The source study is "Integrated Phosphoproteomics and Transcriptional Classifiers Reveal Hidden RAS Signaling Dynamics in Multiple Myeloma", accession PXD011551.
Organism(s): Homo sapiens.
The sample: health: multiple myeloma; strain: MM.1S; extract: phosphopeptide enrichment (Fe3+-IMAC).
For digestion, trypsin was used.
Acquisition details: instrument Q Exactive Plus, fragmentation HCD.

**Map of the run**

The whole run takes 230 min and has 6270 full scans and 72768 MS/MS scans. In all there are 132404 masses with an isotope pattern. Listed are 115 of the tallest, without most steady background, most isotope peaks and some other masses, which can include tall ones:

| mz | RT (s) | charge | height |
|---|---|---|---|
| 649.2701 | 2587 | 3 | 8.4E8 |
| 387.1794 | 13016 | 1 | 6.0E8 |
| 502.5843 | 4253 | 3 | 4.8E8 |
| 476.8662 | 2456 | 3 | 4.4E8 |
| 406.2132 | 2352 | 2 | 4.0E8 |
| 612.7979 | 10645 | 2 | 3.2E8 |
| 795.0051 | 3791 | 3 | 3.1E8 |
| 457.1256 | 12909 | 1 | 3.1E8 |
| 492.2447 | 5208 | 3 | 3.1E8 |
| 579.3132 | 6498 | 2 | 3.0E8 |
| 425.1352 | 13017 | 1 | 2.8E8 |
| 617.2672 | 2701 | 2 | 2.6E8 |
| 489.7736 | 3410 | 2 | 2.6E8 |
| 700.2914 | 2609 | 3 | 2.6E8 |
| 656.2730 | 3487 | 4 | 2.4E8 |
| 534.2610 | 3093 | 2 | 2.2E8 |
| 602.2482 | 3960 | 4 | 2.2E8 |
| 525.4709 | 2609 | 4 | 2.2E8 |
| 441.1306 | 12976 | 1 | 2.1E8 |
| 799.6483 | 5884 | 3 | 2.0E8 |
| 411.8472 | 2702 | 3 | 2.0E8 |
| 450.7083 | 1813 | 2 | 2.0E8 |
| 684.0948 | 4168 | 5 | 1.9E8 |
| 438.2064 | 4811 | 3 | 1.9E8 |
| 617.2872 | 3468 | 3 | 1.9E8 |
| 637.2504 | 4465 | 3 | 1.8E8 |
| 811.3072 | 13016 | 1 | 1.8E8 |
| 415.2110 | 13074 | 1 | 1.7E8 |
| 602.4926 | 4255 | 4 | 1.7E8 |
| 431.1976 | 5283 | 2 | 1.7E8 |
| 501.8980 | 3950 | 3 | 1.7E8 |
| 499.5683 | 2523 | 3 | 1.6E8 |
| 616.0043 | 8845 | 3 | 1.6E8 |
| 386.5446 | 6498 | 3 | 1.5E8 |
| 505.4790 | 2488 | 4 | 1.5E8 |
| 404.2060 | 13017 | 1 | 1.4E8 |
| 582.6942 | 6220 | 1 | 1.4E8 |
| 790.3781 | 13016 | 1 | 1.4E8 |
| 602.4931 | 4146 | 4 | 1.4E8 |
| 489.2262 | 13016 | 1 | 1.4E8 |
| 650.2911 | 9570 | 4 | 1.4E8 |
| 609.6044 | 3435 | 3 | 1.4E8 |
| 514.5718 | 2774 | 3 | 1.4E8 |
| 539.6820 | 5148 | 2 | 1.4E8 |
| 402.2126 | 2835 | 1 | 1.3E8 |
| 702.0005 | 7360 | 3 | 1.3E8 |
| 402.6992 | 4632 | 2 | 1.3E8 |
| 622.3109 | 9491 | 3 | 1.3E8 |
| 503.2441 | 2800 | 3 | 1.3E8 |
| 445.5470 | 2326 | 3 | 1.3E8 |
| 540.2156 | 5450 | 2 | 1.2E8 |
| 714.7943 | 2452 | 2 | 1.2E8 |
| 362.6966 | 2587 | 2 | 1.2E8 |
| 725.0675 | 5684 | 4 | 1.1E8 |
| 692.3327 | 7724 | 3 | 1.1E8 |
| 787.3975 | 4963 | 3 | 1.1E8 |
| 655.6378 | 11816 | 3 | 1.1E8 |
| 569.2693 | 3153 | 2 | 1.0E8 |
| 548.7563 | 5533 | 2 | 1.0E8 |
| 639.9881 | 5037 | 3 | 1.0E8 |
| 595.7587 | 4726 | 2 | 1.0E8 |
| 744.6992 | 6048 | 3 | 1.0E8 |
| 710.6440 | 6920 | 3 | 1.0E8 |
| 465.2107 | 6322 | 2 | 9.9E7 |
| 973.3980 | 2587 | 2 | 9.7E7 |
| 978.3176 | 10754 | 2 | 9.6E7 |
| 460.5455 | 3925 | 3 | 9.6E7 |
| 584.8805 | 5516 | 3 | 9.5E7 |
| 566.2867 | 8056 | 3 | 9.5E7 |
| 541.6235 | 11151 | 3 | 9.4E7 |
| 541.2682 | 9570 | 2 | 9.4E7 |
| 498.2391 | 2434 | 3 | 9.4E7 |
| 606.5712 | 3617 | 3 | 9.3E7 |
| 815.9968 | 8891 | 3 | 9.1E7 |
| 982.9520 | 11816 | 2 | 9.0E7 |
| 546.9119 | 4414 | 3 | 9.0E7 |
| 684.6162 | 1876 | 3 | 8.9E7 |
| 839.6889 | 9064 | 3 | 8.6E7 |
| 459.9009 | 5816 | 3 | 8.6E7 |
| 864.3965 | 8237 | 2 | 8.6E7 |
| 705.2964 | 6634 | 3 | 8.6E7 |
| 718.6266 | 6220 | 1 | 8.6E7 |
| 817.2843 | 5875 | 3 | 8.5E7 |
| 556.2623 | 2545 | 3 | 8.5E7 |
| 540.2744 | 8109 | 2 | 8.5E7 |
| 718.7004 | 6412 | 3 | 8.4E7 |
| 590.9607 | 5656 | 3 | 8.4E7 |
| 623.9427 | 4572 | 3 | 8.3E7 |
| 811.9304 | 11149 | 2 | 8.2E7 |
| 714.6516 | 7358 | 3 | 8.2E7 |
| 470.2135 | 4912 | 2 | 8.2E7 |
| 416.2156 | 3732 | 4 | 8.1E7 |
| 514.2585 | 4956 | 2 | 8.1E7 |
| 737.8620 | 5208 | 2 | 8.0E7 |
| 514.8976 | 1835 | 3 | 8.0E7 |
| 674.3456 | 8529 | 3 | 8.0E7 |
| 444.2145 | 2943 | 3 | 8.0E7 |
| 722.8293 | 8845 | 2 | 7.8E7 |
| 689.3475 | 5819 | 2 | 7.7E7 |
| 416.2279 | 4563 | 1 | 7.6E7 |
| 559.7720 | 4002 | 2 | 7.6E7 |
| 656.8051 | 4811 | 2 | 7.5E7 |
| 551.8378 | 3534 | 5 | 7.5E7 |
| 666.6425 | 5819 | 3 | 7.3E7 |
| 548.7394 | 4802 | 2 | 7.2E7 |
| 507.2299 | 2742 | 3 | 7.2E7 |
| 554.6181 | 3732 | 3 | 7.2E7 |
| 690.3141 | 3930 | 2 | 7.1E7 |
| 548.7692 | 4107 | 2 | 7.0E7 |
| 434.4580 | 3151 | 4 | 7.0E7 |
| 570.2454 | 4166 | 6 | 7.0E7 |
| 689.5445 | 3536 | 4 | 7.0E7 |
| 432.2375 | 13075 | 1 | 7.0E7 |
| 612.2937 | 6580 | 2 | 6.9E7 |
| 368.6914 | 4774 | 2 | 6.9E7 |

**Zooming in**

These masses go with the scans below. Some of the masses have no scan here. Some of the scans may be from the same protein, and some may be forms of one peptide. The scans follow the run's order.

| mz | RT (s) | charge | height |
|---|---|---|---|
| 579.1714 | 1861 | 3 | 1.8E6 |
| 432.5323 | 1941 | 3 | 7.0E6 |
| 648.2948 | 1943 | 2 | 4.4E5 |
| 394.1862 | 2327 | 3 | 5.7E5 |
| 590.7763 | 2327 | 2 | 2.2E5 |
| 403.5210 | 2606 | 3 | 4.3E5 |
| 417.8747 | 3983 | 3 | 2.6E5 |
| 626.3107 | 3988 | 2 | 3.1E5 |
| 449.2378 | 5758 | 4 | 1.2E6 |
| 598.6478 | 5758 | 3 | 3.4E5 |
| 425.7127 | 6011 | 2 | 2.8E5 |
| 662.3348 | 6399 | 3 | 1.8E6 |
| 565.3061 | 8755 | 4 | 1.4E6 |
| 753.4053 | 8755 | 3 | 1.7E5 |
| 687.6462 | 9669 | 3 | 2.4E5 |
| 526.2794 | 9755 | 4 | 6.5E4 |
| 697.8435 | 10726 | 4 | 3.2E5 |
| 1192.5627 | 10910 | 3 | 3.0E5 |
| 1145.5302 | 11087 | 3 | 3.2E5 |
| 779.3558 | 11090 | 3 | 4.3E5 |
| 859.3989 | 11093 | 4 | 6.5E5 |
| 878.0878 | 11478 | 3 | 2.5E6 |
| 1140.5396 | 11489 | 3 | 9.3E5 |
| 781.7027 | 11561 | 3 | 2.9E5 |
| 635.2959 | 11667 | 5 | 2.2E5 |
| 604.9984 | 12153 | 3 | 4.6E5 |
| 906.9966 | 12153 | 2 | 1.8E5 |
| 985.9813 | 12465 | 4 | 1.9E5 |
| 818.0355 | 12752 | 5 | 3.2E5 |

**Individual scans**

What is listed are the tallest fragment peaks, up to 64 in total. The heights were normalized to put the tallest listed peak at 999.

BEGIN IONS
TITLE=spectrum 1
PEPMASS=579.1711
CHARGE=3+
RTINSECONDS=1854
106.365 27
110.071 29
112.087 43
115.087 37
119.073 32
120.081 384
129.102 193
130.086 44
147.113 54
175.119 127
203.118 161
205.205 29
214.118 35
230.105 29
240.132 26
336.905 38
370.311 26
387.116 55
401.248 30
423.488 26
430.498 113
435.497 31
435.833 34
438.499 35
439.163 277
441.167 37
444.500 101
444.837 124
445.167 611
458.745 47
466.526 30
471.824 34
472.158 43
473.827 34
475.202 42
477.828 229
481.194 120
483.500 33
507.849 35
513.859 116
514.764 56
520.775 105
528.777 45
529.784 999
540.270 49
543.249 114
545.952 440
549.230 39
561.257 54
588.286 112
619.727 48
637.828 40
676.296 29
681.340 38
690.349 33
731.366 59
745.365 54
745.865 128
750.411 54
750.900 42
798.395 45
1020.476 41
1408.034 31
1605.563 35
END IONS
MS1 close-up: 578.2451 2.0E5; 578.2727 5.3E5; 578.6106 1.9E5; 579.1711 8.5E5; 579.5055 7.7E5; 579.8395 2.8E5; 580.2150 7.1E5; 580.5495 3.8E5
Likeliest peptide: no reliable match

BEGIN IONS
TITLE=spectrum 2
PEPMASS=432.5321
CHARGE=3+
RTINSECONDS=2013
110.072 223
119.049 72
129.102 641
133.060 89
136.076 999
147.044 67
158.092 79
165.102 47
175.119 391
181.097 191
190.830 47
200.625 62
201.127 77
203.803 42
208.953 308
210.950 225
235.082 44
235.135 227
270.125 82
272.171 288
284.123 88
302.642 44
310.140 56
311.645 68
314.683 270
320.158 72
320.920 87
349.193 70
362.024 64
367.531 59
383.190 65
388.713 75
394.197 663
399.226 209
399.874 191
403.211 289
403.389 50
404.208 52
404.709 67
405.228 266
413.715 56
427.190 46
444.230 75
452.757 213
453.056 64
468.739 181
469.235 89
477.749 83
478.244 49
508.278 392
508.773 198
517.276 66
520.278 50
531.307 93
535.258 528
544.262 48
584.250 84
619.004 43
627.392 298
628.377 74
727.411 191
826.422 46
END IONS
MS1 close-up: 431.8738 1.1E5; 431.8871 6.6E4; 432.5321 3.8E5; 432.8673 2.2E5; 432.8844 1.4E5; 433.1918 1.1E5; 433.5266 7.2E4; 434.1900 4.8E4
Likeliest peptide: KDQES(ph)PKMPR (almost certain)
Protein: Phosphatidylinositol 3,4,5-trisphosphate 5-phosphatase 1 (INPP5D, Q92835)
Ions assigned:
535.26  y9-H3PO4(2+)
175.12  y1
403.21  y3
272.17  y2
314.68  y5(2+)
399.87  precursor-H3PO4(3+)
531.31  y4
584.25  y9(2+)
477.75  y8-H3PO4(2+)
158.09  y1-NH3
349.19  y6-H3PO4(2+)
413.72  y7-H3PO4(2+)
826.42  y7-H3PO4

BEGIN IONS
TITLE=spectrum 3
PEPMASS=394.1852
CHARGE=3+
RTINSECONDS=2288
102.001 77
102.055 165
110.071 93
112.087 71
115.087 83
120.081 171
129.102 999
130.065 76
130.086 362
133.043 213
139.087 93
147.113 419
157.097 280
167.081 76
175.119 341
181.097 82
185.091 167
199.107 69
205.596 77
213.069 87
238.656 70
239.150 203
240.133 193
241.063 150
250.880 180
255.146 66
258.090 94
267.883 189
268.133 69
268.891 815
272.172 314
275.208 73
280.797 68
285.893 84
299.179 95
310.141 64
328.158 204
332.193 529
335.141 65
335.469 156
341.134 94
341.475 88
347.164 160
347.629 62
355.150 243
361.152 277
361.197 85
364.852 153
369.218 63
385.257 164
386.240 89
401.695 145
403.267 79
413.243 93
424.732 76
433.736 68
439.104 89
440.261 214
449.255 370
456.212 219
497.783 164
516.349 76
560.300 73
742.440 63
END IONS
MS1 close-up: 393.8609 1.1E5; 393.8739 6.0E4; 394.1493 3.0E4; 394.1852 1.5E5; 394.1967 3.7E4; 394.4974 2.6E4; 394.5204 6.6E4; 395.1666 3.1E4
Likeliest peptide: C(cam)PT(ph)PEIQKK (almost certain)
Protein: Ubiquitin carboxyl-terminal hydrolase 8 (USP8, P40818)
Ions assigned:
129.10  y1-H2O
147.11  y1
130.09  y1-NH3
133.04  a1
102.06  imm. E
385.26  y3-H2O
258.09  b2
413.24  y7-H3PO4(2+)
439.10  b3
386.24  y3-NH3
403.27  y3
516.35  y4
275.21  y2
742.44  y6

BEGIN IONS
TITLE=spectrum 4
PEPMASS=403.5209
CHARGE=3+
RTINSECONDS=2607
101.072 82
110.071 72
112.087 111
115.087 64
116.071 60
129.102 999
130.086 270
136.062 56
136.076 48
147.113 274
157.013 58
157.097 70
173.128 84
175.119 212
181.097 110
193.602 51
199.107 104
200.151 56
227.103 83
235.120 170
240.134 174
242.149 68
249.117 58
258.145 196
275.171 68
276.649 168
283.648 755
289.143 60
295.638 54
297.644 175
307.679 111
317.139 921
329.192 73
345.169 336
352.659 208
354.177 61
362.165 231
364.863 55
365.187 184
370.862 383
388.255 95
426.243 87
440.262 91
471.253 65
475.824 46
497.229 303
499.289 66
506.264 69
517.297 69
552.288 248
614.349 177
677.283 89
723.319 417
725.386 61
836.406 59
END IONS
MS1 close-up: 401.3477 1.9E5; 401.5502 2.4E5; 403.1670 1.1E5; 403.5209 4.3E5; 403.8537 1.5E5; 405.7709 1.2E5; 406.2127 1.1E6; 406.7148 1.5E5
Likeliest peptide: RC(cam)PT(ph)PEIQK (almost certain)
Protein: Ubiquitin carboxyl-terminal hydrolase 8 (USP8, P40818)
Ions assigned:
129.10  y1-H2O
317.14  b2
723.32  b6-H3PO4
370.86  precursor-H3PO4(3+)
497.23  b4-H3PO4
147.11  y1
130.09  y1-NH3
362.17  b6-H3PO4(2+)
258.15  y2-NH3
614.35  y5
297.64  b5-H3PO4(2+)
112.09  imm. R-NH3
307.68  y5(2+)
199.11  PE-CO internal
388.26  y3
227.10  PE internal
101.07  imm. Q
517.30  y4
275.17  y2
242.15  IQ internal
499.29  y4-H2O
289.14  a2
836.41  b7-H3PO4
249.12  b4-H3PO4(2+)

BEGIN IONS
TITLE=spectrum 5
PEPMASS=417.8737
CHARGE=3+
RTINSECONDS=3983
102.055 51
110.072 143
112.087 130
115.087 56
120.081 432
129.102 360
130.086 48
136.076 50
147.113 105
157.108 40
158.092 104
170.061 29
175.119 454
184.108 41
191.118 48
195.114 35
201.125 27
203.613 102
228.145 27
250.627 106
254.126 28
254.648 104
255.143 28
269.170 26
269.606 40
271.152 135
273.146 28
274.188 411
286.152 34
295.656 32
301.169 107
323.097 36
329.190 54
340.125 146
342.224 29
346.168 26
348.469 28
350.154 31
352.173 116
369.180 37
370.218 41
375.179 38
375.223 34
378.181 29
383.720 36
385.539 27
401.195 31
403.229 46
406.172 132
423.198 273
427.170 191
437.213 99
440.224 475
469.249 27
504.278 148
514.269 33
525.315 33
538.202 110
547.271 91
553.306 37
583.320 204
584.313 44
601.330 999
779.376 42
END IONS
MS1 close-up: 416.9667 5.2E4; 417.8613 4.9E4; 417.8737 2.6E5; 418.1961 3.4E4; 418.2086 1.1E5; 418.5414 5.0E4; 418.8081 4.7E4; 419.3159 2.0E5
Likeliest peptide: KS(ph)NQIPTEVR (almost certain)
Protein: FUN14 domain-containing protein 2 (FUNDC2, Q9BWH2)
Ions assigned:
601.33  y5
440.22  b4-H3PO4
175.12  y1
274.19  y2
583.32  y5-H2O
504.28  y4
112.09  imm. R-NH3
538.20  b4
301.17  y5(2+)
158.09  y1-NH3
102.06  imm. E
403.23  y3
157.11  y1-H2O
269.61  b4(2+)
375.18  y9(3+)
553.31  b5-H3PO4

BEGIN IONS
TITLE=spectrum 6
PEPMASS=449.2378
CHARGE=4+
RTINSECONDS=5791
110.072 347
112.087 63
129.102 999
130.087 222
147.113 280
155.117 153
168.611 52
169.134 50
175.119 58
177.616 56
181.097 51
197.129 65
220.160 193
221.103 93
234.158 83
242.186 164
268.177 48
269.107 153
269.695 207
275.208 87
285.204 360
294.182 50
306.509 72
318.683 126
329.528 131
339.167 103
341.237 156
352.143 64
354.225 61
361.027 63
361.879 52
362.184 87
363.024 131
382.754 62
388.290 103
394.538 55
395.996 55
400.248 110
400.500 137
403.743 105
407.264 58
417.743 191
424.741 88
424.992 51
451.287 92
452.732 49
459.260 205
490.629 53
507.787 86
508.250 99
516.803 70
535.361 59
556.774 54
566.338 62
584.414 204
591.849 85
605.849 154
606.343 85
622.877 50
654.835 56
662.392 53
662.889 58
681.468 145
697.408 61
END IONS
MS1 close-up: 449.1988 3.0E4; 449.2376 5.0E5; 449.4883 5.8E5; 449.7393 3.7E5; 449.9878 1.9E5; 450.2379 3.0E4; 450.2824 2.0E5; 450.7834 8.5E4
Likeliest peptide: SYADLETYSTKFLKK (highly likely)
Protein: Collagen alpha-5(VI) chain (COL6A5, A8TX70)
Ions assigned:
129.10  y1-H2O
147.11  y1
130.09  y1-NH3
388.29  y3
275.21  y2
382.75  y6(2+)
535.36  y4

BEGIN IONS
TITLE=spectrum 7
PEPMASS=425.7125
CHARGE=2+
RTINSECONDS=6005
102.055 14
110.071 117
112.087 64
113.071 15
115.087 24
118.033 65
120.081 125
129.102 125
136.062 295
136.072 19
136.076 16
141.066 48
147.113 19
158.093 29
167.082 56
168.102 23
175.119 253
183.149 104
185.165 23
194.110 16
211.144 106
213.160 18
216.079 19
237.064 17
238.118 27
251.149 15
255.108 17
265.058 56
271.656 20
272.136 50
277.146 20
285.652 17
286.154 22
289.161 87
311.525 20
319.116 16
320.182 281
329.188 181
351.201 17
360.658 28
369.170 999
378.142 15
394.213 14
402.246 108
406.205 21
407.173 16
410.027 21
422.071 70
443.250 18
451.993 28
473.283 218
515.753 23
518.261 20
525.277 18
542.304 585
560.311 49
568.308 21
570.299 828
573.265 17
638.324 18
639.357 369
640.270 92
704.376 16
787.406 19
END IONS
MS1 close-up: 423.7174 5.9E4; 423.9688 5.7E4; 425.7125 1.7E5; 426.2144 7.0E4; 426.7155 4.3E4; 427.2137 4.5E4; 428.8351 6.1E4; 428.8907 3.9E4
Likeliest peptide: LPS(ph)ALNR (almost certain)
Protein: CREB-regulated transcription coactivator 2 (CRTC2, Q53ET0)
Ions assigned:
369.17  y6(2+)
542.30  y5-H3PO4
639.36  y6-H3PO4
320.18  y6-H3PO4(2+)
175.12  y1
473.28  y4
402.25  y3
211.14  b2
183.15  a2
289.16  y2
112.09  imm. R-NH3
265.06  PS(ph) internal
272.14  y2-NH3
158.09  y1-NH3
360.66  y6-NH3(2+)
271.66  y5-H3PO4(2+)
351.20  b4-H3PO4
237.06  PS(ph)-CO internal
378.14  b3

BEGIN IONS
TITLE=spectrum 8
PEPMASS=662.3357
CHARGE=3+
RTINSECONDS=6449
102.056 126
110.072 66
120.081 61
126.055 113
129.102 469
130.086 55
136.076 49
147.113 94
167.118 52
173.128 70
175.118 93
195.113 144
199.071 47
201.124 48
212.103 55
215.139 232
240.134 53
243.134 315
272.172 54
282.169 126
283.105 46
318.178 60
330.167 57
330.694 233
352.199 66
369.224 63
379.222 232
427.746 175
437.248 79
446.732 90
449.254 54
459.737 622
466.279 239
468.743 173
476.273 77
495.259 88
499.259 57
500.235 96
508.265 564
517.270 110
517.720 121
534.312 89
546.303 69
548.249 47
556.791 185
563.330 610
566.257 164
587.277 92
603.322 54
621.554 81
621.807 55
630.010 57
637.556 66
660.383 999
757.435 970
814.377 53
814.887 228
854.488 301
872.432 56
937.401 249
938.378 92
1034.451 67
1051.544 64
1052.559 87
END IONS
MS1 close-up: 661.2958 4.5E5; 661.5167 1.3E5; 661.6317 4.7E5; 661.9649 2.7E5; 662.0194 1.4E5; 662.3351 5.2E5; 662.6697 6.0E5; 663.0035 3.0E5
Likeliest peptide: LESTS(ph)PKGGPPPPPPPPPR (more likely than not); or LEST(ph)SPKGGPPPPPPPPPR (less likely)
Protein: Protein ENL (MLLT1, Q03111)
Ions assigned (first sequence):
660.38  y6
757.44  y7
563.33  y5
243.13  b2
854.49  y8
937.40  b9
466.28  y4
330.69  y6(2+)
379.22  y7(2+)
215.14  a2
427.75  y8(2+)
468.74  b10-H3PO4(2+)
566.26  b11(2+)
195.11  PP internal
102.06  imm. E
282.17  y5(2+)
517.27  b11-H3PO4(2+)
500.24  b5-H3PO4
175.12  y1
437.25  PKGGP internal
476.27  y9(2+)
546.30  y5-NH3
1034.45  b10
352.20  y3-NH3
369.22  y3
330.17  b3
212.10  GGP internal
449.25  y4-NH3
272.17  y2
167.12  PP-CO internal

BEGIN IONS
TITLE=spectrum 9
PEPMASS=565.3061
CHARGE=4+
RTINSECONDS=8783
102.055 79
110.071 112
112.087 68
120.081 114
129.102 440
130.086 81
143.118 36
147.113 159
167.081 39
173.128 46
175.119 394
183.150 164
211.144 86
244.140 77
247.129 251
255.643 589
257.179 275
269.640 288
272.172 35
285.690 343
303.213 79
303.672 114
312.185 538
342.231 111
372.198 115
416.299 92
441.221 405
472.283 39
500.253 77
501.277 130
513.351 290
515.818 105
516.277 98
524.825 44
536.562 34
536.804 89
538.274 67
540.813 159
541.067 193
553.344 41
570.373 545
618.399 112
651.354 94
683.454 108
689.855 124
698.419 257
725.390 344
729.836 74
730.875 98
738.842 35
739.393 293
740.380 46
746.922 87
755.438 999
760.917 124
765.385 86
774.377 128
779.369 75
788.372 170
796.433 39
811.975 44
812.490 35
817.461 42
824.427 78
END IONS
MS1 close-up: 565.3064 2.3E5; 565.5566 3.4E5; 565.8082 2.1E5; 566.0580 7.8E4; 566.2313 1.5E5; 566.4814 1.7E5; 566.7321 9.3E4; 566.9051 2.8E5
Likeliest peptide: RSQS(ph)PINC(cam)IRPSVLGPLKR (almost certain)
Protein: PPP2R1A-PPP2R2A-interacting phosphatase regulator 1 (PABIR1, Q96E09)
Ions assigned:
755.44  y13(2+)
570.37  y5
441.22  b4-H3PO4
175.12  y1
285.69  y5(2+)
739.39  b13-H3PO4(2+)
513.35  y4
269.64  b5-H3PO4(2+)
257.18  y4(2+)
698.42  y12(2+)
541.07  precursor-H3PO4(4+)+i
788.37  b13(2+)
183.15  PI-CO internal
540.81  precursor-H3PO4(4+)
689.86  b12-H3PO4(2+)
372.20  b3
618.40  y11(2+)
342.23  y6(2+)
683.45  y6
651.35  b6-H3PO4
416.30  y3
746.92  y13-NH3(2+)
211.14  PI internal
303.21  y2
244.14  b2
779.37  b13-H2O(2+)
729.84  b12-H2O(2+)
112.09  imm. R-NH3
538.27  b5-H3PO4
811.98  y14(2+)
553.34  y5-NH3
738.84  b12(2+)

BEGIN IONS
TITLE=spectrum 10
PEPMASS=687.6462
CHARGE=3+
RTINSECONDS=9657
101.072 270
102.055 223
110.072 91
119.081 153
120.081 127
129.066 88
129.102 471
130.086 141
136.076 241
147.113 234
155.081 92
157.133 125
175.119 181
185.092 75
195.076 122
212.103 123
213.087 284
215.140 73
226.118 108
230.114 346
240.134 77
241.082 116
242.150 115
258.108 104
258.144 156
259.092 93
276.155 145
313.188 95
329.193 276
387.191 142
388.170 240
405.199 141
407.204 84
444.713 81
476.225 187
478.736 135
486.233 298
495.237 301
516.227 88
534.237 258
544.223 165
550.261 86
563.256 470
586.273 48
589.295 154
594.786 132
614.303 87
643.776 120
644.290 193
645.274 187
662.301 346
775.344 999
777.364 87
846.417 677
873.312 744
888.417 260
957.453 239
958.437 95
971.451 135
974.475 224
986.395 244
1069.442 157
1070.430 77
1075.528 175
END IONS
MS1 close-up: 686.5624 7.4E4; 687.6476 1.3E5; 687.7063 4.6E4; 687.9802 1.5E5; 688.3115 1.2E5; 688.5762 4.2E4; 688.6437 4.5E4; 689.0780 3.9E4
Likeliest peptide: RSYSS(ph)PDITQAIQEEEK (about even); or RSYS(ph)SPDITQAIQEEEK (about even)
Protein: Ubiquitin carboxyl-terminal hydrolase 8 (USP8, P40818)
Ions assigned (first sequence):
775.34  b7-H3PO4
873.31  b7
846.42  y7
129.10  y1-H2O
563.26  b5-H3PO4
230.11  TQ internal
662.30  y5
495.24  b9-H3PO4(2+)
213.09  PD internal
101.07  imm. Q
888.42  b8-H3PO4
534.24  y4
986.40  b8
136.08  imm. Y
388.17  y3-NH3
957.45  y8-NH3
147.11  y1
974.48  y8
102.06  imm. E
644.29  y5-H2O
645.27  y5-NH3
476.23  b4-H2O
1075.53  y9
544.22  b9(2+)
1069.44  b9-H2O
258.14  y2-H2O
276.16  y2
387.19  y3-H2O
405.20  y3
130.09  y1-NH3
478.74  y8-H2O(2+)
594.79  b11-H3PO4(2+)
212.10  TQ-H2O internal
643.78  b11(2+)
241.08  EE-H2O internal
242.15  IQ internal
258.11  QE internal
313.19  QAI internal
259.09  EE internal
516.23  y4-H2O
407.20  b3
444.71  b8-H3PO4(2+)
1070.43  b9-NH3
185.09  PD-CO internal
215.14  IT internal

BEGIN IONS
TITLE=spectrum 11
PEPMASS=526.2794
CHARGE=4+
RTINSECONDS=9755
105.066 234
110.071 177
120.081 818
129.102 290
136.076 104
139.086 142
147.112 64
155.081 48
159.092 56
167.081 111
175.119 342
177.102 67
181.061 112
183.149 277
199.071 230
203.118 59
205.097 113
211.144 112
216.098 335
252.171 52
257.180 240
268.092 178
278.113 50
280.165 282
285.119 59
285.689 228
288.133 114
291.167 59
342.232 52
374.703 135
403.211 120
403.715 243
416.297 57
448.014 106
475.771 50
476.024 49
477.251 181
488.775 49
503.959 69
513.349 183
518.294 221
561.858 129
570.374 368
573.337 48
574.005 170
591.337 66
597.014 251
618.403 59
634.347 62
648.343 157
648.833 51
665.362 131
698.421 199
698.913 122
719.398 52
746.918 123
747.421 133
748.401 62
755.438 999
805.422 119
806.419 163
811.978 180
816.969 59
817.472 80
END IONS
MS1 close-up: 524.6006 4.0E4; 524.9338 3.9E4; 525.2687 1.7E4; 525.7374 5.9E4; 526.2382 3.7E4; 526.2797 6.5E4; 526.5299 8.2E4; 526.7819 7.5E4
Compared with scan 9, the neutral mass is about 156.11 Da lighter. Shared peaks include that scan's y4(2+), y5, y5(2+), y6(2+), y11(2+), y12(2+), y13(2+) and y14(2+). Moved by the same mass: scan 9's b3 to 216.10 (b2 here).
Likeliest peptide: SQS(ph)PINC(cam)IRPSVLGPLKR (almost certain)
Protein: PPP2R1A-PPP2R2A-interacting phosphatase regulator 1 (PABIR1, Q96E09)
Ions assigned:
755.44  y13(2+)
570.37  y5
175.12  y1
216.10  b2
257.18  y4(2+)
199.07  b2-NH3
285.69  y5(2+)
698.42  y12(2+)
513.35  y4
811.98  y14(2+)
574.01  y15(3+)
747.42  y13-NH3(2+)+i
561.86  y10(2+)
746.92  y13-NH3(2+)
503.96  y13(3+)
618.40  y11(2+)
285.12  b3-H3PO4
416.30  y3
342.23  y6(2+)

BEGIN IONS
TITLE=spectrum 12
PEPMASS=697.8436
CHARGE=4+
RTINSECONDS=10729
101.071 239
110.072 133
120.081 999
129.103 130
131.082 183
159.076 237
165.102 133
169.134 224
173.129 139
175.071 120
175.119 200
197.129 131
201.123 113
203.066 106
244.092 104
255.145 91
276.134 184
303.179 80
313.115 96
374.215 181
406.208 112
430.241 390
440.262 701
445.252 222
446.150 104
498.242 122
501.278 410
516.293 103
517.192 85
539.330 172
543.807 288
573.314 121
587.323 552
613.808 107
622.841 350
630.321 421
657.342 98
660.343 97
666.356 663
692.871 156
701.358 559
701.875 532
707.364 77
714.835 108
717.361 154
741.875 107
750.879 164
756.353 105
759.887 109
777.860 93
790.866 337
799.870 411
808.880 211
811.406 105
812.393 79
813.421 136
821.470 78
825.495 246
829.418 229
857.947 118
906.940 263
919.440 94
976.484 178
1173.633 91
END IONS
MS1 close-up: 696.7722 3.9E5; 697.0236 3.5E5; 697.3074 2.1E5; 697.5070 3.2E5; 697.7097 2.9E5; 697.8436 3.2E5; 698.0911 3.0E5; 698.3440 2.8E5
Likeliest peptide: RSNS(ph)APLIHGLSDTSPVFQAEAPSAR (about even); or RS(ph)NSAPLIHGLSDTSPVFQAEAPSAR (less likely)
Protein: PPP2R1A-PPP2R2A-interacting phosphatase regulator 1 (PABIR1, Q96E09)
Ions assigned (first sequence):
120.08  imm. F
701.36  y7
630.32  y6
799.87  b15-H2O(2+)
501.28  y5
430.24  y4
906.94  b17(2+)
101.07  imm. Q
159.08  SA internal
829.42  y8
169.13  PV-CO internal
808.88  b15(2+)
175.12  y1
276.13  FQ internal
131.08  SA-CO internal
976.48  y9
173.13  LS-CO internal
110.07  imm. H
197.13  PV internal
498.24  b5-H3PO4
175.07  SD-CO internal
857.95  b17-H3PO4(2+)
201.12  LS internal
406.21  y8-H2O(2+)
759.89  b15-H3PO4(2+)
714.84  b13(2+)
613.81  b11(2+)
203.07  SD internal
811.41  y8-H2O
756.35  b14-H2O(2+)
919.44  b8
812.39  y8-NH3
821.47  b8-H3PO4

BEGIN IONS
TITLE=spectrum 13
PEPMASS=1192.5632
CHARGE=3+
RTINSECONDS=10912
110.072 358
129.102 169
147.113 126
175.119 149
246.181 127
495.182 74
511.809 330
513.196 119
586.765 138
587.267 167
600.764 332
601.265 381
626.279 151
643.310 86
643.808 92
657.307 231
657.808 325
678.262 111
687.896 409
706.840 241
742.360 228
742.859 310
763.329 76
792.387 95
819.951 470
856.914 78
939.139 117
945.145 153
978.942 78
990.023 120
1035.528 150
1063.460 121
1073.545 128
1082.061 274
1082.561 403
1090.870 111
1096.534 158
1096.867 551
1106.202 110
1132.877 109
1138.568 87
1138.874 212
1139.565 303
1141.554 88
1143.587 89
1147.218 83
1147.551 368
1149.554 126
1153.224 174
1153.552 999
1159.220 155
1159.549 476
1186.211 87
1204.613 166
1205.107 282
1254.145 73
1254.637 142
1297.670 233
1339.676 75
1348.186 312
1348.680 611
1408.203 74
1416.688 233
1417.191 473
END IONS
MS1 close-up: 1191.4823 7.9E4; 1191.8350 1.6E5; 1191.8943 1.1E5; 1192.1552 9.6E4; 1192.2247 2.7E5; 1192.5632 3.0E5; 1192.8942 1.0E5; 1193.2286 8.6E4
Likeliest peptide: T(ph)SSDSALHTSVMNPSPQDTYPGPTPPSILPSRR selected as M+2 (less likely); or TS(ph)SDSALHTSVMNPSPQDTYPGPTPPSILPSRR selected as M+2 (less likely); or TSSDS(ph)ALHTSVMNPSPQDTYPGPTPPSILPSRR selected as M+2 (less likely); or TSS(ph)DSALHTSVMNPSPQDTYPGPTPPSILPSRR selected as M+2 (less likely)
Protein: CREB-regulated transcription coactivator 2 (CRTC2, Q53ET0)
Ions assigned (first sequence):
1348.68  y25(2+)+i
1159.55  precursor-H3PO4(3+)+i
1417.19  y26(2+)+i
819.95  y15(2+)
687.90  y13(2+)
1082.56  y20(2+)+i
110.07  imm. H
511.81  y9(2+)
1348.19  y25(2+)
1205.11  y22(2+)+i
1082.06  y20(2+)
1416.69  y26(2+)
1297.67  y24(2+)
1204.61  y22(2+)
1159.22  precursor-H3PO4(3+)
626.28  PSPQDT internal
175.12  y1
1254.64  y23(2+)+i
1073.55  y20-NH3(2+)
990.02  y18(2+)
1186.21  precursor-NH3(3+)
1339.68  y25-NH3(2+)
1408.20  y26-NH3(2+)
1254.15  y23(2+)

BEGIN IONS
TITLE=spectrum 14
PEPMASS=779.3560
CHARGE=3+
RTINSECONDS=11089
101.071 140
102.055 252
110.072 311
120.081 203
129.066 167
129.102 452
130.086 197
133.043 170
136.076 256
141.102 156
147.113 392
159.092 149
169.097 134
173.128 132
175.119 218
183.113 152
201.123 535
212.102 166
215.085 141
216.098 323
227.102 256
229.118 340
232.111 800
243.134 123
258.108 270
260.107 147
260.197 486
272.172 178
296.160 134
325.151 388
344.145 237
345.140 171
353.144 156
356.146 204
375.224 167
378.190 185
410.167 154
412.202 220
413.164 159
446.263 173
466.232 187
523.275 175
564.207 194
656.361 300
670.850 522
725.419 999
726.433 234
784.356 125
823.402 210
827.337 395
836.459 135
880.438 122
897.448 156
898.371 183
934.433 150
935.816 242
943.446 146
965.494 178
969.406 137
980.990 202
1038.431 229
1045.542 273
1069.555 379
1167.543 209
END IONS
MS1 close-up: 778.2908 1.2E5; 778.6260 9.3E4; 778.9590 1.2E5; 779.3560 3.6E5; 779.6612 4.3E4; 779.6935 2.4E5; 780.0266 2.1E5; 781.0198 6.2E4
Likeliest peptide: VEDPEEGAAASISQEPS(ph)LADIK (almost certain)
Protein: Isoform 2 of Solute carrier family 12 member 6 (SLC12A6, Q9UHW9-2) (or a close relative)
Ions assigned:
725.42  y7-H3PO4
201.12  a2
670.85  y13-H3PO4(2+)
260.20  y2
129.10  y1-H2O
827.34  b8
147.11  y1
1069.56  y10-H3PO4
229.12  b2
258.11  EGA internal
102.06  imm. E
344.15  b3
1038.43  b11-H2O
412.20  y7(2+)
823.40  y7
1167.54  y10
356.15  PEE internal
130.09  y1-NH3
564.21  PS(ph)LAD internal
898.37  b9
446.26  y4
345.14  SQE internal
375.22  y3
413.16  PEEG internal
934.43  y8-H2O
101.07  imm. Q
969.41  b10

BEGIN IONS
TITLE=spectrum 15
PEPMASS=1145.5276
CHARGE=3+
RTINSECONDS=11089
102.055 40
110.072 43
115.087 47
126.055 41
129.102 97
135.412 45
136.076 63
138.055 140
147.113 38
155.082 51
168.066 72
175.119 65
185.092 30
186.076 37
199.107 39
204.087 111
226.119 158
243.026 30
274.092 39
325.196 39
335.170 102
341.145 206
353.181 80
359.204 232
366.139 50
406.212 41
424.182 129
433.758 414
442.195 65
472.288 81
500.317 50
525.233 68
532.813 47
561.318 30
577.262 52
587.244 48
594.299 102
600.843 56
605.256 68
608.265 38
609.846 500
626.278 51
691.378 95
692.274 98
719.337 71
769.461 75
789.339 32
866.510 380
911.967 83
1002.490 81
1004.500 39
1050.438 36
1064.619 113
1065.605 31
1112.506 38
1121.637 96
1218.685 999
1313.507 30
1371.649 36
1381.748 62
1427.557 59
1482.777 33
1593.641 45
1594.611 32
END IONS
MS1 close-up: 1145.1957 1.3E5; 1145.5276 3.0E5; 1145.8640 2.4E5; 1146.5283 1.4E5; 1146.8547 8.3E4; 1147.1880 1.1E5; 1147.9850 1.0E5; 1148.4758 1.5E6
Likeliest peptide: TSSDS(ph)ALHTSVM(ox)NPSPQDTYPGPTPPSILPSR selected as M+1 (less likely); or TSS(ph)DSALHTSVM(ox)NPSPQDTYPGPTPPSILPSR selected as M+1 (less likely); or TS(ph)SDSALHTSVM(ox)NPSPQDTYPGPTPPSILPSR selected as M+1 (less likely); or TSSDSALHTS(ph)VM(ox)NPSPQDTYPGPTPPSILPSR selected as M+1 (less likely)
Protein: CREB-regulated transcription coactivator 2 (CRTC2, Q53ET0), if the peptide is right
Ions assigned (first sequence):
1218.69  y12
609.85  y12(2+)
433.76  y8(2+)
866.51  y8
359.20  y3
341.15  PQD internal
226.12  PQ internal
1064.62  y10
1121.64  y11
691.38  y13(2+)
911.97  y17(2+)
472.29  y4
353.18  PGPT internal
769.46  y7
525.23  PSPQD internal
605.26  PQDTY internal
442.20  PQDT internal
175.12  y1
136.08  imm. Y
1381.75  y13
1427.56  b13
600.84  y12-H2O(2+)
155.08  PG internal
626.28  PSPQDT internal
532.81  y10(2+)
110.07  imm. H
199.11  PT internal
608.27  b12-H3PO4(2+)
1594.61  b15-NH3
561.32  y11(2+)
185.09  PS internal
1313.51  b12

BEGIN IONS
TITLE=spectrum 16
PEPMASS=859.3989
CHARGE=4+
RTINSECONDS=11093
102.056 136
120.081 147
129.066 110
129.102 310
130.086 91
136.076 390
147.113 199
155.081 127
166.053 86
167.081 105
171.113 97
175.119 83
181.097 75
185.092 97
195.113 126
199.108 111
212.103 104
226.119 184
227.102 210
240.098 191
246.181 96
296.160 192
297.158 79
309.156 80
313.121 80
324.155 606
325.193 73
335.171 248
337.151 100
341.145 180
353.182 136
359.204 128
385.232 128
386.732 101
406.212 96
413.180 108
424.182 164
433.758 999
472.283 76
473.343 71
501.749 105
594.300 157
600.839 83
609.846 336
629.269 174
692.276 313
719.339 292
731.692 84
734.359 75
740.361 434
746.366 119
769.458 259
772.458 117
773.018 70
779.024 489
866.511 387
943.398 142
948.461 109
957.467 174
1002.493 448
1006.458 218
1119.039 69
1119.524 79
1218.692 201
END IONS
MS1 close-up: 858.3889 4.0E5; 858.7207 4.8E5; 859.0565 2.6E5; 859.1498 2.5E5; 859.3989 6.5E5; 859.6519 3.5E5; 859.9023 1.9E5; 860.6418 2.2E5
Likeliest peptide: TS(ph)SDSALHTSVM(ox)NPSPQDTYPGPTPPSILPSR selected as M+1 (less likely); or TSS(ph)DSALHTSVM(ox)NPSPQDTYPGPTPPSILPSR selected as M+1 (less likely); or TSSDS(ph)ALHTSVM(ox)NPSPQDTYPGPTPPSILPSR selected as M+1 (less likely); or TSSDSALHTS(ph)VM(ox)NPSPQDTYPGPTPPSILPSR selected as M+1 (less likely)
Protein: CREB-regulated transcription coactivator 2 (CRTC2, Q53ET0), if the peptide is right
Ions assigned (first sequence):
433.76  y8(2+)
136.08  imm. Y
866.51  y8
609.85  y12(2+)
769.46  y7
1218.69  y12
296.16  PTP internal
341.15  PQD internal
353.18  PGPT internal
385.23  y7(2+)
359.20  y3
600.84  y12-H2O(2+)
175.12  y1
472.28  y4

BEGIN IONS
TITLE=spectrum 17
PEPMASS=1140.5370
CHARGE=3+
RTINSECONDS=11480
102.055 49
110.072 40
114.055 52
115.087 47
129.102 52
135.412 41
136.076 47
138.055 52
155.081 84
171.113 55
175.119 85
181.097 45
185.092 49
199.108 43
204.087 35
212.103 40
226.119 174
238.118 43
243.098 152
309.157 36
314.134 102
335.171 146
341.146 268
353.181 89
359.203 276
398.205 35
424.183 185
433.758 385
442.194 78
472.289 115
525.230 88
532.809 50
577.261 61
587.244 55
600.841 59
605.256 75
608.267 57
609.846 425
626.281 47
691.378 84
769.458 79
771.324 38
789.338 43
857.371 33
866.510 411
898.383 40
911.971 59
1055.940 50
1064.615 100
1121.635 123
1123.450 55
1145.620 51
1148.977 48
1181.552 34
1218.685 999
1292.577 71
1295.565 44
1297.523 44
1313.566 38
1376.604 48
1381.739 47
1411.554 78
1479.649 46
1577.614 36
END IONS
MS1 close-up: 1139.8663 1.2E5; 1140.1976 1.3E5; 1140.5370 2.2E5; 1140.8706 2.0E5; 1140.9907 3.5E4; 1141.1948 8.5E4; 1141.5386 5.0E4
Likeliest peptide: TSSDS(ph)ALHTSVMNPSPQDTYPGPTPPSILPSR selected as M+2 (less likely); or TSS(ph)DSALHTSVMNPSPQDTYPGPTPPSILPSR selected as M+2 (less likely); or TSSDSALHTS(ph)VMNPSPQDTYPGPTPPSILPSR selected as M+2 (less likely); or TS(ph)SDSALHTSVMNPSPQDTYPGPTPPSILPSR selected as M+2 (less likely)
Protein: CREB-regulated transcription coactivator 2 (CRTC2, Q53ET0), if the peptide is right
Ions assigned (first sequence):
1218.69  y12
609.85  y12(2+)
866.51  y8
433.76  y8(2+)
359.20  y3
341.15  PQD internal
226.12  PQ internal
1121.64  y11
472.29  y4
1064.62  y10
353.18  PGPT internal
525.23  PSPQD internal
175.12  y1
155.08  PG internal
691.38  y13(2+)
769.46  y7
442.19  PQDT internal
1411.55  b13
605.26  PQDTY internal
600.84  y12-H2O(2+)
911.97  y17(2+)
171.11  PT-CO internal
532.81  y10(2+)
185.09  PS internal
1148.98  b21(2+)
136.08  imm. Y
626.28  PSPQDT internal
1381.74  y13
181.10  PT-H2O internal
1297.52  b12
199.11  PT internal
110.07  imm. H
212.10  NP internal

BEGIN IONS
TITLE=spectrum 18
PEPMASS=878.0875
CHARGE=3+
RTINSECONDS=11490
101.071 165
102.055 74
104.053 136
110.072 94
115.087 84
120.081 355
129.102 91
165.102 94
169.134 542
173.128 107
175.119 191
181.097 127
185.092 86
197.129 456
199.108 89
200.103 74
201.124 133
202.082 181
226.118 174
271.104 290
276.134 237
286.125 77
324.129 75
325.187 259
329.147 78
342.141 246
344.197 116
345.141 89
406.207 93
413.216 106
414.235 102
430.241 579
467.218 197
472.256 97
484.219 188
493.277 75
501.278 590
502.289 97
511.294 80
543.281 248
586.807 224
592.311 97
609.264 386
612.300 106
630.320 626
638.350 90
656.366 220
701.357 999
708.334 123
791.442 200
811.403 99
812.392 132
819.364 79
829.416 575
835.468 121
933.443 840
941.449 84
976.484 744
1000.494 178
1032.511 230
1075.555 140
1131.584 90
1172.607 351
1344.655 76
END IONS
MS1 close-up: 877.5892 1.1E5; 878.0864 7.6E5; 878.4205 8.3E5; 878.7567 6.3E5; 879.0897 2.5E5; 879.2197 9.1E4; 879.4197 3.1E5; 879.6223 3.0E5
Likeliest peptide: SNS(ph)APLIHGLSDTSPVFQAEAPSAR (more likely than not); or SNSAPLIHGLS(ph)DTSPVFQAEAPSAR (less likely); or SNSAPLIHGLSDTS(ph)PVFQAEAPSAR (less likely)
Protein: PPP2R1A-PPP2R2A-interacting phosphatase regulator 1 (PABIR1, Q96E09)
Ions assigned (first sequence):
701.36  y7
976.48  y9
630.32  y6
501.28  y5
430.24  y4
829.42  y8
169.13  PV-CO internal
197.13  PV internal
120.08  imm. F
1172.61  y11
271.10  b3-H3PO4
342.14  b4-H3PO4
276.13  FQ internal
586.81  y11(2+)
175.12  y1
202.08  b2
101.07  imm. Q
1075.56  y10
201.12  LS internal
812.39  y8-NH3
344.20  PVF internal
173.13  LS-CO internal
413.22  y4-NH3
811.40  y8-H2O
472.26  PVFQ internal
110.07  imm. H
406.21  y8-H2O(2+)
185.09  SP internal
329.15  QAE internal
200.10  QA internal
102.06  imm. E

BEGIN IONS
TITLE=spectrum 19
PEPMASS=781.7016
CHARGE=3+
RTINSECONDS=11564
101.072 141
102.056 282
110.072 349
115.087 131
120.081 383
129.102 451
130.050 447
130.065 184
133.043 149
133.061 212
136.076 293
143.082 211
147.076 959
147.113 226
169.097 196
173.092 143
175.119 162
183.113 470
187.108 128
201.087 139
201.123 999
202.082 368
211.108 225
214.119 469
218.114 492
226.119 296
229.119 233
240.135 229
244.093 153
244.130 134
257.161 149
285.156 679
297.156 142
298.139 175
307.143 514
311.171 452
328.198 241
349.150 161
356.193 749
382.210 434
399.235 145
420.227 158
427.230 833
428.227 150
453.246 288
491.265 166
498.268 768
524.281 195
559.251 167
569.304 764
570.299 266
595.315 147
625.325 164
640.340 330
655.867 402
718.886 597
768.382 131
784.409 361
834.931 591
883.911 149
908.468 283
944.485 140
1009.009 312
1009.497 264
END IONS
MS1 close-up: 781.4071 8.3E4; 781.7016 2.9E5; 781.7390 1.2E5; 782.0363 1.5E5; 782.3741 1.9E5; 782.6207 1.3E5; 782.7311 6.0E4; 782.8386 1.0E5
Likeliest peptide: EVSNFTMGS(ph)PLRGPGLEALC(cam)K (almost certain)
Protein: Transcription regulator protein BACH2 (BACH2, Q9BYV9)
Ions assigned:
201.12  a2
718.89  y14-H3PO4(2+)
834.93  y16-H3PO4(2+)
307.14  y2
129.10  y1-H2O
655.87  y12(2+)
120.08  imm. F
784.41  y15-H3PO4(2+)
1009.01  y19-H3PO4(2+)
908.47  y17-H3PO4(2+)
102.06  a1
229.12  b2
147.11  y1
211.11  b2-H2O
298.14  b3-H2O
559.25  b5-H2O
491.27  y4
349.15  SNF internal
420.23  y3
883.91  y16(2+)
133.04  imm. C(cam)
944.49  y9

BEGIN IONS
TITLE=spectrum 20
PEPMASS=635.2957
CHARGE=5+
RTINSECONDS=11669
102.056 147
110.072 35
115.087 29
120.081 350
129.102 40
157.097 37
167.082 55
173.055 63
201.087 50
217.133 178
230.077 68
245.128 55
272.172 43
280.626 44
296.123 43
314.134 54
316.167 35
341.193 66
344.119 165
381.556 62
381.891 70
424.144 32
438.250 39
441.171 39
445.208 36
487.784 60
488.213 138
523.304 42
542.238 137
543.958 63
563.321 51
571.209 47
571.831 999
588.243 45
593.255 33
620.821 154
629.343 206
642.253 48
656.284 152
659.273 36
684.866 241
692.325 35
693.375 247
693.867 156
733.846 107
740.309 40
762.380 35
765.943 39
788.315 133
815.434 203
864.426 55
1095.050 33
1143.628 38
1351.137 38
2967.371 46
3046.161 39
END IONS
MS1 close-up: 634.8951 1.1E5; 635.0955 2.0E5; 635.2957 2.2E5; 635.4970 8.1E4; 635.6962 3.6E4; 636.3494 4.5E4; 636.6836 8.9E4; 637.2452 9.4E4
Likeliest peptide: DGGNPFAEPSELDNPFQDPAVIQHRPS(ph)R selected as M+2 (highly likely)
Protein: Secretory carrier-associated membrane protein 3 (SCAMP3, O14828)
Ions assigned:
571.83  y10-H3PO4(2+)
120.08  imm. F
693.38  y12-H3PO4(2+)
629.34  y11-H3PO4(2+)
815.43  y14-H3PO4(2+)
217.13  PF-CO internal
344.12  b4
620.82  y10(2+)
656.28  PSELDN internal
102.06  imm. E
488.21  PFQD internal
788.32  b8
733.85  y12-NH3(2+)
230.08  b3
341.19  y3-H3PO4
173.06  b2
487.78  y8-H3PO4(2+)
864.43  y14(2+)
245.13  PF internal
314.13  EPS internal
201.09  AE internal
642.25  b7-NH3
571.21  b6-NH3
588.24  b6
296.12  EPS-H2O internal
523.30  y9-H3PO4(2+)
441.17  b5
438.25  y7-H3PO4(2+)
659.27  b7
445.21  PFAE internal
110.07  imm. H
316.17  PFA internal
424.14  b5-NH3

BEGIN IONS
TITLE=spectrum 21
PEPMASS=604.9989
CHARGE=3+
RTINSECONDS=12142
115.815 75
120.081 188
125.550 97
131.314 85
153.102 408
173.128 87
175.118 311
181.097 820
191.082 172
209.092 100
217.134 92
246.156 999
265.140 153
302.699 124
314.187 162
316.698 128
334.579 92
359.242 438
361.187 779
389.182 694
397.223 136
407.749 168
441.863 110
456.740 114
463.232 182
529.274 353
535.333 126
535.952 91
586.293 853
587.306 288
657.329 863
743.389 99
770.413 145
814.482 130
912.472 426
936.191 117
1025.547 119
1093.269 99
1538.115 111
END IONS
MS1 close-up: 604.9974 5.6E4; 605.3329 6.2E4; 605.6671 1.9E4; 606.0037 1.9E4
Likeliest peptide: RVPLS(ph)PLSLLAGPADAR (almost certain)
Protein: CREB-regulated transcription coactivator 2 (CRTC2, Q53ET0)
Ions assigned:
246.16  y2
657.33  y7
586.29  y6
181.10  y3(2+)
361.19  y3
912.47  b8-H2O
529.27  y5
175.12  y1
120.08  b2-NH3(2+)
265.14  y5(2+)
770.41  y8
316.70  b6-H3PO4(2+)
535.33  b5-H3PO4
1025.55  b9-H2O
456.74  b8-H2O(2+)

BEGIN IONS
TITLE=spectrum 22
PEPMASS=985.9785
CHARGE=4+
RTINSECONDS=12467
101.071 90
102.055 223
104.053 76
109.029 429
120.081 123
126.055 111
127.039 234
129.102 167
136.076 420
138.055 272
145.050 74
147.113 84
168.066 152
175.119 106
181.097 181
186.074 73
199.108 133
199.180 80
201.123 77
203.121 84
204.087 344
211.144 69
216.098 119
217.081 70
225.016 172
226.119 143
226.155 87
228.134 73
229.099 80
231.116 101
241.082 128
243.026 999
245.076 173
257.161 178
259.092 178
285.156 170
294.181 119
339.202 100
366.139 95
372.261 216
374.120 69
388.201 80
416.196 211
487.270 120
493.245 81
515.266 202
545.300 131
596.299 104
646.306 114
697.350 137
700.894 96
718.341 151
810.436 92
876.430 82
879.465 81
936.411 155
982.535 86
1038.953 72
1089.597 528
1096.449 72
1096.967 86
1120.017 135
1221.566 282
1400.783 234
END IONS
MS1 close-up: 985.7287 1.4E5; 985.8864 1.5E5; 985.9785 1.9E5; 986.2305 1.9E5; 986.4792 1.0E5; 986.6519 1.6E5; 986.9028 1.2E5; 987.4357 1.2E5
Likeliest peptide: AGGVMVMPEGADTVSRPS(ph)PDYPMLPTIPLSAFSDPKK selected as M+2 (about even); or AGGVMVMPEGADTVSRPSPDY(ph)PMLPTIPLSAFSDPKK selected as M+2 (less likely); or AGGVMVMPEGADTVS(ph)RPSPDYPMLPTIPLSAFSDPKK selected as M+2 (less likely); or AGGVMVMPEGADT(ph)VSRPSPDYPMLPTIPLSAFSDPKK selected as M+2 (less likely)
Protein: Protein ENL (MLLT1, Q03111)
Ions assigned (first sequence):
1089.60  y10
136.08  imm. Y
1400.78  y13
102.06  imm. E
372.26  y3
416.20  b5
515.27  b6
257.16  a4
285.16  b4
129.10  y1-H2O
545.30  y10(2+)
120.08  imm. F
487.27  a6
646.31  b7
700.89  y13(2+)
101.07  a2
147.11  y1
879.47  y8
388.20  y7-NH3(2+)
104.05  imm. M

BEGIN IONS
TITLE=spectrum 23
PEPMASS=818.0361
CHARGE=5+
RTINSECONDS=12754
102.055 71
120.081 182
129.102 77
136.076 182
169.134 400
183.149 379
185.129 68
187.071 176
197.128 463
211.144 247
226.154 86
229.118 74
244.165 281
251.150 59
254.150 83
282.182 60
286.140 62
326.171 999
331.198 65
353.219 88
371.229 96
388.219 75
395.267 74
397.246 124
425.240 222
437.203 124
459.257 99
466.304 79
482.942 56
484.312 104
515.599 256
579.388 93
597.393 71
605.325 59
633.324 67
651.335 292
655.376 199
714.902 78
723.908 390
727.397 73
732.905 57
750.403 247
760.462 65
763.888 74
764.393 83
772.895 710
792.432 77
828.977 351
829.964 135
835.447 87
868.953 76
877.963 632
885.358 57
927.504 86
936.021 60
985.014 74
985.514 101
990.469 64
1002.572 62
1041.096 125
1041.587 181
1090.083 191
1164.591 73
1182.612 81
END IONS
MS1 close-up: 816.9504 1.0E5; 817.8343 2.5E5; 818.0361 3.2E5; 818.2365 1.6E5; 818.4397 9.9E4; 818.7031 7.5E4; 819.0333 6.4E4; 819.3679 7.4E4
Likeliest peptide: LASVLLYSDYGIGEVPVEPLDVPLPSTIRPAS(ph)PVAGSPK selected as M+2 (highly likely)
Protein: Bifunctional coenzyme A synthase (COASY, Q13057)
Ions assigned:
326.17  EVP internal
772.90  y15(2+)
877.96  y17(2+)
197.13  VP internal
169.13  VP-CO internal
723.91  y15-H3PO4(2+)
183.15  PL-CO internal
828.98  y17-H3PO4(2+)
651.34  PVEPLD internal
244.17  y2
515.60  y15(3+)
211.14  PL internal
425.24  EVPV internal
655.38  y7
1090.08  y21(2+)
136.08  imm. Y
187.07  GE internal
1041.10  y21-H3PO4(2+)
484.31  b5
985.51  y19(2+)+i
459.26  y5
371.23  b4
579.39  b6-H2O
353.22  b4-H2O
835.45  y24(3+)
927.50  y18(2+)
226.15  y2-H2O
764.39  y15-H2O(2+)+i
254.15  b3-H2O
1182.61  b11
466.30  b5-H2O
129.10  y1-H2O
868.95  y17-H2O(2+)
388.22  y4
229.12  EV internal
985.01  y19(2+)
763.89  y15-H2O(2+)
1164.59  b11-H2O
597.39  b6
102.06  imm. E
185.13  b2
760.46  b7
331.20  y3
990.47  y10
286.14  GEV internal
936.02  y19-H3PO4(2+)

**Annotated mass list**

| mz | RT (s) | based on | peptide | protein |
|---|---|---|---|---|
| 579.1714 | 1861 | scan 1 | not assigned | - |
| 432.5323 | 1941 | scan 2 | KDQES(ph)PKMPR | INPP5D |
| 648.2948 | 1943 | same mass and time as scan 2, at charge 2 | KDQES(ph)PKMPR | INPP5D |
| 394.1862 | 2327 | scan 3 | C(cam)PT(ph)PEIQKK | USP8 |
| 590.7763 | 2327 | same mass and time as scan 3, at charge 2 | C(cam)PT(ph)PEIQKK | USP8 |
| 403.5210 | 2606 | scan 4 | RC(cam)PT(ph)PEIQK | USP8 |
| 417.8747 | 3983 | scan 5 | KS(ph)NQIPTEVR | FUNDC2 |
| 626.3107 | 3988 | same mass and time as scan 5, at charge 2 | KS(ph)NQIPTEVR | FUNDC2 |
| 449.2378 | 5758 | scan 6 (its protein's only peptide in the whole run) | SYADLETYSTKFLKK | COL6A5 (rests on one peptide) |
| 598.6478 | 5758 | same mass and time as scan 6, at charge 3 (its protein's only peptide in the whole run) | SYADLETYSTKFLKK | COL6A5 (rests on one peptide) |
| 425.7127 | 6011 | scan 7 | LPS(ph)ALNR | CRTC2 |
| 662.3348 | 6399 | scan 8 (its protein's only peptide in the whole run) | LESTS(ph)PKGGPPPPPPPPPR (site uncertain) | MLLT1 (rests on one peptide) |
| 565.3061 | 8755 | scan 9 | RSQS(ph)PINC(cam)IRPSVLGPLKR | PABIR1 |
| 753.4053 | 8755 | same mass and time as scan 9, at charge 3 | RSQS(ph)PINC(cam)IRPSVLGPLKR | PABIR1 |
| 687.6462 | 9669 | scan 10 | RSYSS(ph)PDITQAIQEEEK (site uncertain) | USP8 |
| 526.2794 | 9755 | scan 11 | SQS(ph)PINC(cam)IRPSVLGPLKR | PABIR1 |
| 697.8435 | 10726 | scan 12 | RSNS(ph)APLIHGLSDTSPVFQAEAPSAR (site uncertain) | PABIR1 |
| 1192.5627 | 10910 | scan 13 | T(ph)SSDSALHTSVMNPSPQDTYPGPTPPSILPSRR selected as M+2 (site uncertain) | CRTC2 |
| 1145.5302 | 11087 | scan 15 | TSSDS(ph)ALHTSVM(ox)NPSPQDTYPGPTPPSILPSR selected as M+1 (only a guess) | CRTC2, if the peptide is right |
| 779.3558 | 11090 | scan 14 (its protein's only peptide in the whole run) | VEDPEEGAAASISQEPS(ph)LADIK | SLC12A6 (or a close relative) (rests on one peptide) |
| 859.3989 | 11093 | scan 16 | TS(ph)SDSALHTSVM(ox)NPSPQDTYPGPTPPSILPSR selected as M+1 (only a guess) | CRTC2, if the peptide is right |
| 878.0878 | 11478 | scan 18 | SNS(ph)APLIHGLSDTSPVFQAEAPSAR (site uncertain) | PABIR1 |
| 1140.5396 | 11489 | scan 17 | TSSDS(ph)ALHTSVMNPSPQDTYPGPTPPSILPSR selected as M+2 (only a guess) | CRTC2, if the peptide is right |
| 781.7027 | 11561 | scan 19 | EVSNFTMGS(ph)PLRGPGLEALC(cam)K | BACH2 |
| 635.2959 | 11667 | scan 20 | DGGNPFAEPSELDNPFQDPAVIQHRPS(ph)R selected as M+2 | SCAMP3 |
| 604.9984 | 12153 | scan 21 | RVPLS(ph)PLSLLAGPADAR | CRTC2 |
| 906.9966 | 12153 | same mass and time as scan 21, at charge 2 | RVPLS(ph)PLSLLAGPADAR | CRTC2 |
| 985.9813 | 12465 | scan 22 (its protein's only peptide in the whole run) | AGGVMVMPEGADTVSRPS(ph)PDYPMLPTIPLSAFSDPKK selected as M+2 (site uncertain) | MLLT1 (rests on one peptide) |
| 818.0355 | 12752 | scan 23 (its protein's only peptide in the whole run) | LASVLLYSDYGIGEVPVEPLDVPLPSTIRPAS(ph)PVAGSPK selected as M+2 | COASY (rests on one peptide) |

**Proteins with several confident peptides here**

- Scans 3, 4 and 10: 3 peptides of Ubiquitin carboxyl-terminal hydrolase 8 (USP8, P40818). These scans cover residues 574-583 and 715-731 of its 1118 residues.
- Scans 7, 13 and 21: 3 peptides of CREB-regulated transcription coactivator 2 (CRTC2, Q53ET0). These scans cover residues 162-201 and 429-445 of its 693 residues. Scans 15, 16 and 17 may belong here too.
- Scans 8 and 22: 2 peptides of Protein ENL (MLLT1, Q03111). These scans cover residues 138-174 and 263-281 of its 559 residues.
- Scans 9, 11, 12 and 18: 4 peptides of PPP2R1A-PPP2R2A-interacting phosphatase regulator 1 (PABIR1, Q96E09). These scans cover residues 34-59 and 186-204 of its 287 residues.